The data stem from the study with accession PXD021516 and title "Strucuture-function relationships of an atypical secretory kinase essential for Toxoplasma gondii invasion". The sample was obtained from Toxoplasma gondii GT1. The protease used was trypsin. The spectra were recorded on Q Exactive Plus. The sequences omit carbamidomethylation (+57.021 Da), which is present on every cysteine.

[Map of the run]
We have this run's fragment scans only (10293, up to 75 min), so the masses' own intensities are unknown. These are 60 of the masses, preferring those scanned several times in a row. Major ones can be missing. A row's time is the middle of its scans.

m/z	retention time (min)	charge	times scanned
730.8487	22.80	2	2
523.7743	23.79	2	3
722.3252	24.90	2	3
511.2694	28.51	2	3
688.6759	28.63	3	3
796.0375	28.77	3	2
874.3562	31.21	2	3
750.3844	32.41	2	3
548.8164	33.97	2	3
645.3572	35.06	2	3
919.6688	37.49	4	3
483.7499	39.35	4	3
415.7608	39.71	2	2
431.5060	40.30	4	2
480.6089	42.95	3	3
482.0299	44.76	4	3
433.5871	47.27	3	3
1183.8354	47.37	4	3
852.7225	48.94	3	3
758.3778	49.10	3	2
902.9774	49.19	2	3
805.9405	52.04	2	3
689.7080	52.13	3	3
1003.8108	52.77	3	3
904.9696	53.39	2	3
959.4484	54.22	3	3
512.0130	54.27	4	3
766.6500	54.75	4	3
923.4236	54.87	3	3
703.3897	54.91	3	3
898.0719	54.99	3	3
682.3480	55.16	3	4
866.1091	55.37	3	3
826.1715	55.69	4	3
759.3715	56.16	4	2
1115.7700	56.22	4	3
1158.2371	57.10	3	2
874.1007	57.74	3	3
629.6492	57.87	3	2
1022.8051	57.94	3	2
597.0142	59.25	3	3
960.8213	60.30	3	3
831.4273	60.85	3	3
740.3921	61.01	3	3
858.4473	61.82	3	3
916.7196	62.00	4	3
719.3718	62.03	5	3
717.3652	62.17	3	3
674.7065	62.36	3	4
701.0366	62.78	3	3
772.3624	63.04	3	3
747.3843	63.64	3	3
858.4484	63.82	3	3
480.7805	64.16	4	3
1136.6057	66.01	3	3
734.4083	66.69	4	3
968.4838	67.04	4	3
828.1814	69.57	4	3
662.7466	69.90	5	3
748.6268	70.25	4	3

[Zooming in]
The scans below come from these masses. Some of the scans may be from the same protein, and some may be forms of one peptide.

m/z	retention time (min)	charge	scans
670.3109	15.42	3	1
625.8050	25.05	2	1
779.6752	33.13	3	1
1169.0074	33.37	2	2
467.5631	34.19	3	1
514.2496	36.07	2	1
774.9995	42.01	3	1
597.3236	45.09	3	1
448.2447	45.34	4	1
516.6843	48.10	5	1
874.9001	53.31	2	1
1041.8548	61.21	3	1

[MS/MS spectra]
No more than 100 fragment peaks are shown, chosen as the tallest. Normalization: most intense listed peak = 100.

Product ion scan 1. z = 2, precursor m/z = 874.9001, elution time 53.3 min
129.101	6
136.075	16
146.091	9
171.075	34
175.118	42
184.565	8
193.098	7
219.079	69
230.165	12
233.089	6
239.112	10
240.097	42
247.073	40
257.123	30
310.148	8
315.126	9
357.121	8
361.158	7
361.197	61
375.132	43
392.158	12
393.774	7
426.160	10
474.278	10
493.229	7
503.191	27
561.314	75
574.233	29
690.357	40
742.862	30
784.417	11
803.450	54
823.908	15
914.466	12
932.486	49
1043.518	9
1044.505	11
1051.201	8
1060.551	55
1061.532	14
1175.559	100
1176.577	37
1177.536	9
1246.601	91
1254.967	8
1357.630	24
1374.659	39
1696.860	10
Fragment matches:
1175.559: y9+
1246.601: y10+
561.314: y4+
219.079: a2+
361.197: y2+
1060.551: y8+
803.450: y6+
932.486: y7+
375.132: b3+
175.118: y1+
247.073: b2+
690.357: y5+
1374.659: y11+
257.123: int(QQ)
742.862: y12-H2O++
574.233: b5+
503.191: b4+
1357.630: y11-NH3+
914.466: y7-H2O+
474.278: y3+
1043.518: y8-NH3+
315.126: int(QAD)
357.121: b3-H2O+
Sequence: DMQQADQELESIWR, 99%

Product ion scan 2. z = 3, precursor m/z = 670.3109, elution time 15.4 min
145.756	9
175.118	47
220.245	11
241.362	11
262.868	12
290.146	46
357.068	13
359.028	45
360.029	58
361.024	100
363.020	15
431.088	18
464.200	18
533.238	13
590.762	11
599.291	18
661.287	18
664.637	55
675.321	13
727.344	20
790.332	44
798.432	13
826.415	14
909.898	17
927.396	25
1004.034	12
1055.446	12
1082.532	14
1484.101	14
Fragment matches:
664.637: precursor-NH3+++
175.118: y1+
290.146: y2+
790.332: y6+
927.396: y7+
727.344: b6+
464.200: y7++
661.287: y5+
599.291: b5+
826.415: b7+
1082.532: b9+
533.238: y4+
1055.446: y8+
Sequence: GREQQQVQQHEQNEDR, 99%

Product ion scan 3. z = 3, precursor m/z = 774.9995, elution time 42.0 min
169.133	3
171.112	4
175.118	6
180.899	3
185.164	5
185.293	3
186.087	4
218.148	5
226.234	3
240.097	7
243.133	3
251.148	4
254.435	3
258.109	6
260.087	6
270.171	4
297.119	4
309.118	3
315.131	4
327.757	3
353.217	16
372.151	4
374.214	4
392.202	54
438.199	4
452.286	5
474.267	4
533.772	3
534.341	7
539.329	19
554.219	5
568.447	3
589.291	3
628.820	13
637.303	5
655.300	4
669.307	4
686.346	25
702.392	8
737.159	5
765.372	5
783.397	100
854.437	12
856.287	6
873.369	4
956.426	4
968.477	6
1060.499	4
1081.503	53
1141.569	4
Fragment matches:
783.397: y7+
392.202: y7++
686.346: y6+
854.437: y8+
240.097: int(EQ-H2O)
968.477: y9+
856.287: b8+
258.109: int(EQ)
218.148: y2+
372.151: int(QEN)
474.267: y4+
297.119: int(ENA-H2O)
315.131: int(ENA)
438.199: int(PPDQ)
669.307: y12-NH3++
186.087: int(NA)
589.291: y5+
243.133: int(LE)
Sequence: TGCSMMGMLEQENAPPDQQAK, 90%

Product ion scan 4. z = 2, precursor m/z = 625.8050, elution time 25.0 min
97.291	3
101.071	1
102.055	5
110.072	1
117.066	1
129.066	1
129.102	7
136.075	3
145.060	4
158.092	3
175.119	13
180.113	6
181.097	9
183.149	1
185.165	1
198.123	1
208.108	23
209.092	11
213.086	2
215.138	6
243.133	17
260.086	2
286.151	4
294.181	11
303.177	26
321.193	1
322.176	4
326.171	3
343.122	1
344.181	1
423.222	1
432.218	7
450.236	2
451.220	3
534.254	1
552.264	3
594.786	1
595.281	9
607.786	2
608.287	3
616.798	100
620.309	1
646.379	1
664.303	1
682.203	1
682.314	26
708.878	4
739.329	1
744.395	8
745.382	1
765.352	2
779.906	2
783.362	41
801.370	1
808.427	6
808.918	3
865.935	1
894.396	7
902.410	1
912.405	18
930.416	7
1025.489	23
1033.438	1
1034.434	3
Fragment matches:
616.798: precursor-H2O++
783.362: y6+
682.314: y5+
303.177: y2+
208.108: b2-H2O+
1025.489: y8+
912.405: y7+
243.133: int(LE)
175.119: y1+
209.092: b2-NH3+
595.281: y4+
930.416: b8-H2O+
432.218: y3+
894.396: y7-H2O+
215.138: int(LE-CO)
102.055: imm(E)
322.176: b3-NH3+
286.151: y2-NH3+
326.171: int(LET-H2O)
136.075: imm(Y)
451.220: b4-NH3+
552.264: b5-NH3+
158.092: y1-NH3+
765.352: y6-H2O+
450.236: b4-H2O+
101.071: a1+
344.181: int(LET)
801.370: b7-H2O+
321.193: b3-H2O+
198.123: a2+
664.303: y5-H2O+
Sequence: QPLETSYEQR, 99%

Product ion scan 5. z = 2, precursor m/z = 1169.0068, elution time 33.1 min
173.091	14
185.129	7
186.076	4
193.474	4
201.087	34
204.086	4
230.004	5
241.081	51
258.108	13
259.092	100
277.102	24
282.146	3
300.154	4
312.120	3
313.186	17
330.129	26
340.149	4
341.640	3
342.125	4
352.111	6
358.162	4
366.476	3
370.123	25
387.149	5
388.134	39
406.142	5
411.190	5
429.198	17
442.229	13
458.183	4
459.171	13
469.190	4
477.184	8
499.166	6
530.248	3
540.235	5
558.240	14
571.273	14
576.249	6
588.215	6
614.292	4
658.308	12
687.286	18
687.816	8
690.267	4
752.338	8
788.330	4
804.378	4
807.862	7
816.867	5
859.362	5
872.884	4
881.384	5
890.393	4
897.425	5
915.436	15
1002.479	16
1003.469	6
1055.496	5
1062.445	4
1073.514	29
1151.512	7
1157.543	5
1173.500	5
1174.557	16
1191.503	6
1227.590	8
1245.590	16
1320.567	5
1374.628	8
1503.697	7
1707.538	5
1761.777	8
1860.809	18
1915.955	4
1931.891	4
Fragment matches:
259.092: y2-H2O+
388.134: y3-H2O+
201.087: int(AE)
1073.514: b10+
330.129: int(AEE)
277.102: y2+
1860.809: b17+
687.286: y6-H2O+
429.198: int(EEVA)
313.186: b3+
1002.479: b9+
1174.557: b11+
1245.590: b12+
915.436: b8+
571.273: b5+
558.240: y5-H2O+
173.091: int(AT)
459.171: y4-H2O+
258.108: int(QE)
442.229: b4+
658.308: b6+
687.816: b13++
1374.628: b13+
1761.777: b16+
477.184: y4+
752.338: b14++
1227.590: b12-H2O+
1503.697: b14+
185.129: b2+
807.862: b15-H2O++
576.249: y5+
881.384: b16++
387.149: int(QEE)
1157.543: b11-NH3+
816.867: b15++
406.142: y3+
1055.496: b10-H2O+
897.425: b8-H2O+
614.292: b12-H2O++
1931.891: b18+
872.884: b16-NH3++
358.162: int(EEV)
300.154: int(EVA)
340.149: int(EEV-H2O)
282.146: int(EVA-H2O)
312.120: int(AEE-H2O)
Sequence: AIQEESKESATAEEEEVAEEE, 99%

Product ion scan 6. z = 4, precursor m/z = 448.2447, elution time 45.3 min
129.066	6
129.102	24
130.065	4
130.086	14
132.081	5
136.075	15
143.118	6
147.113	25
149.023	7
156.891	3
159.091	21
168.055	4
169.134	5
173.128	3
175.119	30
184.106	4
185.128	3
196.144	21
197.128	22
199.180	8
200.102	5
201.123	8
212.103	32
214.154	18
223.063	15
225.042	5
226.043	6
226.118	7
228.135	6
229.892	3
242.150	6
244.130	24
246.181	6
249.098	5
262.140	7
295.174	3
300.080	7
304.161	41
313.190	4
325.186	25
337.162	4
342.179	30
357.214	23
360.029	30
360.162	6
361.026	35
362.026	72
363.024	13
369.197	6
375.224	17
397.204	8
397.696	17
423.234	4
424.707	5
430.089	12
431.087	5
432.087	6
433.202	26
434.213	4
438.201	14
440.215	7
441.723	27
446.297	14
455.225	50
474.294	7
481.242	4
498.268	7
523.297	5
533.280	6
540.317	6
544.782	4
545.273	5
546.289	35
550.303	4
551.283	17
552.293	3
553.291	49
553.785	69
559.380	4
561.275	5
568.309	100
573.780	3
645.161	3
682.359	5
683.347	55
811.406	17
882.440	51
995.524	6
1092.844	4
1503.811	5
Fragment matches:
568.309: b5+
553.785: y9-NH3++
683.347: y5+
882.440: y7+
455.225: b4+
553.291: y9-H2O++
304.161: y2+
546.289: y4+
212.103: int(PN)
342.179: y5++
175.119: y1+
441.723: y7++
433.202: y3+
325.186: b6-H2O++
244.130: b2+
214.154: int(QI-CO)
811.406: y6+
551.283: b5-NH3+
397.696: y6-NH3++
438.201: b4-NH3+
397.204: y6-H2O++
498.268: y8++
440.215: int(DPNL)
226.118: b2-H2O+
242.150: int(QI)
995.524: y8+
228.135: int(NL)
540.317: a5+
200.102: int(AQ)
313.190: a3+
337.162: int(AQH)
184.106: int(PN-CO)
550.303: b5-H2O+
185.128: int(IA)
Sequence: KDPNLVQIAQHIEER, 99%

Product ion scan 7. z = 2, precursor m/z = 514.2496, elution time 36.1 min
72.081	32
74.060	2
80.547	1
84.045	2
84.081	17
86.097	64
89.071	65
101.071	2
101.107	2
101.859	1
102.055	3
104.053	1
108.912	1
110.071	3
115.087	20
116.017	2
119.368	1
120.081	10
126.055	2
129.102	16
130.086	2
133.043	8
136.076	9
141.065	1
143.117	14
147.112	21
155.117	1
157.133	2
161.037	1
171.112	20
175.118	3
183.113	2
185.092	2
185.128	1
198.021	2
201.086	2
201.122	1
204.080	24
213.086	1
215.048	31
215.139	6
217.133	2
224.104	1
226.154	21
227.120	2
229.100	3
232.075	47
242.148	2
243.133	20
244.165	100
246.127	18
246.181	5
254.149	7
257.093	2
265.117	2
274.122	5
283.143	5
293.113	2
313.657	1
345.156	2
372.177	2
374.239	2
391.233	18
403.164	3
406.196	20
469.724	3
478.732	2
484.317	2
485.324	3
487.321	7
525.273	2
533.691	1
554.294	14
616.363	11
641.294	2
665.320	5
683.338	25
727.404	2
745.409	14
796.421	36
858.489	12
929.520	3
Fragment matches:
244.165: y2+
86.097: imm(L/I)
232.075: b2+
796.421: y6+
683.338: y5+
204.080: a2+
147.112: y1+
226.154: y2-H2O+
243.133: int(LE)
406.196: int(LEY)
246.127: int(CL-CO)
391.233: y3+
84.081: imm(K-NH3)
129.102: y1-H2O+
554.294: y4+
120.081: imm(F)
136.076: imm(Y)
133.043: imm(C(cam))
215.139: int(LE-CO)
274.122: int(CL)
403.164: int(CLE)
469.724: y7-H2O++
102.055: imm(E)
130.086: y1-NH3+
478.732: y7++
293.113: int(EY)
84.045: imm(E-H2O)
265.117: int(EY-CO)
345.156: b3+
101.107: imm(K)
Sequence: ACLEYFPK, 99%
Probable co-eluting peptide: VALEELQVK, 2+, precursor 514.80. Ions: b2+ 171.112, y2+ 246.181, y3+ 374.239, y4+ 487.321, y5+ 616.363, y6+ 745.409, y7+ 858.489

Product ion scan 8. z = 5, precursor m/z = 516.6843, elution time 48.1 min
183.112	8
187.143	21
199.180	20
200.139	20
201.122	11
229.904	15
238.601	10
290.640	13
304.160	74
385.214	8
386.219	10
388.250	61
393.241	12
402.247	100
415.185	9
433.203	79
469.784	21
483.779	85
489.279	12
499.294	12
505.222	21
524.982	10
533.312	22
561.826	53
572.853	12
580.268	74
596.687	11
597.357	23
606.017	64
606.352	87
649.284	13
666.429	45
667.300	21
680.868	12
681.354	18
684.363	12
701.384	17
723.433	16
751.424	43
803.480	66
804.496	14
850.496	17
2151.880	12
Fragment matches:
402.247: b7++
606.352: b16+++ 13C
483.779: b8++
433.203: y3+
304.160: y2+
580.268: y4+
803.480: b7+
606.017: b16+++
561.826: b10++
666.429: b6+
533.312: b9++
667.300: y5+
199.180: a2+
290.640: y4++
393.241: b7-H2O++
Sequence: LIRPVSHYVGPPVRPFPSFEER, 90%

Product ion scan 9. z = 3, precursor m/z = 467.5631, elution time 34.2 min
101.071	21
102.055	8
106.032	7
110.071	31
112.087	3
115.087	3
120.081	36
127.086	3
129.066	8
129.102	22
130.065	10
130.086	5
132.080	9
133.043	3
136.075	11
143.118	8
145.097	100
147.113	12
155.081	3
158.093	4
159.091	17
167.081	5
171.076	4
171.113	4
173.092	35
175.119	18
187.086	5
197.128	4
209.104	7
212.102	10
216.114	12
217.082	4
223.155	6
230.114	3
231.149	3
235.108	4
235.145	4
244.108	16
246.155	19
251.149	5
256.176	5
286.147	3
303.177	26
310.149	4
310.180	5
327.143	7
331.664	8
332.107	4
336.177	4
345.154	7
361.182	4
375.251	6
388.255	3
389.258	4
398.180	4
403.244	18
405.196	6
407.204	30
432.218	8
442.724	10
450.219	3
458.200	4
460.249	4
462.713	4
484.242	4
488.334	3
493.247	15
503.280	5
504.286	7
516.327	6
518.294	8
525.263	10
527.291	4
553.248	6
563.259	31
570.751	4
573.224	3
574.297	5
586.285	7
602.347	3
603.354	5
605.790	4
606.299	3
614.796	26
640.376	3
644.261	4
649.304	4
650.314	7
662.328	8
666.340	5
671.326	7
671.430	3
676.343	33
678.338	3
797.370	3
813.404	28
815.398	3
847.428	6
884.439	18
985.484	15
Fragment matches:
145.097: a2+
173.092: b2+
676.343: y5+
563.259: y4+
110.071: imm(H)
407.204: y6++
813.404: y6+
303.177: y2+
614.796: y10++
101.071: imm(Q)
884.439: y7+
175.119: y1+
159.091: imm(W)
244.108: int(GW)
985.484: y8+
493.247: y8++
216.114: int(GW-CO)
212.102: b3-H2O+
442.724: y7++
432.218: y3+
129.066: int(AG)
102.055: imm(E)
650.314: y11++
586.285: y9++
345.154: int(GWT)
209.104: int(AH)
327.143: int(GWT-H2O)
223.155: int(HI-CO)
251.149: int(HI)
310.149: int(TAH)
398.180: b4-H2O+
605.790: y10-H2O++
484.242: y8-H2O++
158.093: y1-NH3+
286.147: y2-NH3+
112.087: imm(R-NH3)
155.081: b2-H2O+
230.114: b3+
Sequence: TAGWTAHIMEQR, 99%

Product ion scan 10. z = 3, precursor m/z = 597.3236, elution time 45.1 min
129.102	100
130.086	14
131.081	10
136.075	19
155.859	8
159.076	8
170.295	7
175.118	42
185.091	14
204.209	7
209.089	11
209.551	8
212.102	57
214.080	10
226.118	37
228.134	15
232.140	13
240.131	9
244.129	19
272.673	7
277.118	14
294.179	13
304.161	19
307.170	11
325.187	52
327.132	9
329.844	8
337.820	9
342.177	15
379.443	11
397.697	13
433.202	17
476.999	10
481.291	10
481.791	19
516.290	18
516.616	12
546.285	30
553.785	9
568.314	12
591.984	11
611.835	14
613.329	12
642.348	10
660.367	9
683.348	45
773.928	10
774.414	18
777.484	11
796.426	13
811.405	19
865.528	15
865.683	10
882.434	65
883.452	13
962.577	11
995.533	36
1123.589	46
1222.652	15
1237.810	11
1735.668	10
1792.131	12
The same neutral mass as scan 6, in a different charge state and at about the same time. Shared peaks include that scan's y2+, y3+, y4+, y5+, y5++, y6+, y7+ and y8+.
Fragment matches:
882.434: y7+
212.102: int(PN)
325.187: b6-H2O++
1123.589: y9+
683.348: y5+
175.118: y1+
226.118: b2-H2O+
995.533: y8+
546.285: y4+
304.161: y2+
811.405: y6+
244.129: b2+
433.202: y3+
1222.652: y10+
228.134: int(NL)
342.177: y5++
611.835: y10++
397.697: y6-NH3++
568.314: b5+
773.928: y13++
553.785: y9-NH3++
327.132: int(DPN)
Sequence: KDPNLVQIAQHIEER, 99%

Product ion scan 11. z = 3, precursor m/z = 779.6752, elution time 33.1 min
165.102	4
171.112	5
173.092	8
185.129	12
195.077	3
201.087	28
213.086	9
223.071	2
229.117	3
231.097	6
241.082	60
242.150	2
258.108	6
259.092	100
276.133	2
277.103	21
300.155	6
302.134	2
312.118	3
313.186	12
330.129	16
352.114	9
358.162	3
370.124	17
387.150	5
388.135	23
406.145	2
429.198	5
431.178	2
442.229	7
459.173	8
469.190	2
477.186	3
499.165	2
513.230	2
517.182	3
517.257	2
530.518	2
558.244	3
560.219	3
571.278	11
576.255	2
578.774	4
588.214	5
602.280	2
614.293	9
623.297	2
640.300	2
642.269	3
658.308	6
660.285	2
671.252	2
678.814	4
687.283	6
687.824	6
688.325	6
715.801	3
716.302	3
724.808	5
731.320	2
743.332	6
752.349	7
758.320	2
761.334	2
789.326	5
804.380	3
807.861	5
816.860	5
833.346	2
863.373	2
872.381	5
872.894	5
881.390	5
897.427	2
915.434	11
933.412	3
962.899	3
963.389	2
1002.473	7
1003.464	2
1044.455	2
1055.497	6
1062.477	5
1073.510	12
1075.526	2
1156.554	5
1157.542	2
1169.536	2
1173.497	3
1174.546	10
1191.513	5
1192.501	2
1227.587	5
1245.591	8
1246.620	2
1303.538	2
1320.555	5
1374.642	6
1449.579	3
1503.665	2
Same neutral mass as scan 5, in a different charge state and at about the same time. Shared peaks include that scan's b14+, b14++, b15++, b16++, y2+, y3+, y4+ and y5+.
Fragment matches:
259.092: y2-H2O+
201.087: int(AE)
388.135: y3-H2O+
277.103: y2+
330.129: int(AEE)
313.186: b3+
1073.510: b10+
185.129: b2+
915.434: b8+
571.278: b5+
1174.546: b11+
614.293: b12-H2O++
173.092: int(AT)
459.173: y4-H2O+
1245.591: b12+
752.349: b14++
1002.473: b9+
442.229: b4+
1374.642: b13+
688.325: b13++ 13C
258.108: int(QE)
687.283: y6-H2O+
687.824: b13++
743.332: b14-H2O++
658.308: b6+
1055.497: b10-H2O+
300.155: int(EVA)
807.861: b15-H2O++
872.381: b16-H2O++
1156.554: b11-H2O+
816.860: b15++
881.390: b16++
429.198: int(EEVA)
1227.587: b12-H2O+
387.150: int(QEE)
171.112: int(VA)
578.774: b11-H2O++
678.814: b13-H2O++
312.118: int(AEE-H2O)
477.186: y4+
358.162: int(EEV)
558.244: y5-H2O+
229.117: int(EV)
963.389: y8+
242.150: int(IQ)
302.134: int(TAE)
1503.665: b14+
897.427: b8-H2O+
431.178: int(TAEE)
1157.542: b11-NH3+
406.145: y3+
640.300: b6-H2O+
576.255: y5+
623.297: b12++
Sequence: AIQEESKESATAEEEEVAEEE, 99%

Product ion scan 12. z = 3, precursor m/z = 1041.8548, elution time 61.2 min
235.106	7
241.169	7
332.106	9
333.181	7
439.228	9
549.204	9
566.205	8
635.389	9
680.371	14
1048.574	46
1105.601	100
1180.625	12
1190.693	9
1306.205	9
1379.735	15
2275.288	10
Fragment matches:
1105.601: y11+
1048.574: y10+
680.371: y6+
332.106: b3+
439.228: y3+
566.205: b5+
235.106: int(FS)
Sequence: DSEFSPGLEGVVAGESAISSVGPASLAGLTYR, 60%

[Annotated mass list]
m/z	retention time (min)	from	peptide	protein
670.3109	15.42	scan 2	GREQQQVQQHEQNEDR	GRA5
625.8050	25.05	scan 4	QPLETSYEQR	Citrate synthase (S7WDG5)
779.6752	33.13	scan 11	AIQEESKESATAEEEEVAEEE	GRA5
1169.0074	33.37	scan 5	AIQEESKESATAEEEEVAEEE	GRA5
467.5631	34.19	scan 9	TAGWTAHIMEQR	Citrate synthase (S7WDG5)
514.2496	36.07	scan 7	ACLEYFPK	Citrate synthase (S7WDG5)
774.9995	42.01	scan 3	TGCSMMGMLEQENAPPDQQAK	Citrate synthase (S7WDG5)
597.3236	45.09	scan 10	KDPNLVQIAQHIEER	Citrate synthase (S7WDG5)
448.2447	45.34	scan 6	KDPNLVQIAQHIEER	Citrate synthase (S7WDG5)
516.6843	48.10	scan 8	LIRPVSHYVGPPVRPFPSFEER	Citrate synthase (S7WDG5)
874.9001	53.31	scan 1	DMQQADQELESIWR	Citrate synthase (S7WDG5)
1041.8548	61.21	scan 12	DSEFSPGLEGVVAGESAISSVGPASLAGLTYR (uncertain)	Citrate synthase (S7WDG5), if the peptide is right

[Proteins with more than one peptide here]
- Scans 1, 3, 4, 6, 7, 8, 9 and 10: 7 peptides of Citrate synthase (TGGT1_263130, S7WDG5). These scans cover residues 218-227, 310-317, 327-347, 467-480, 517-531, 569-580 and 585-606 of its 620 residues. Scan 12 may belong here too.
- Scans 2, 5 and 11: 2 peptides of Dense granule protein 5 (GRA5, Q07828). These scans cover residues 43-58 and 100-120 of its 120 residues.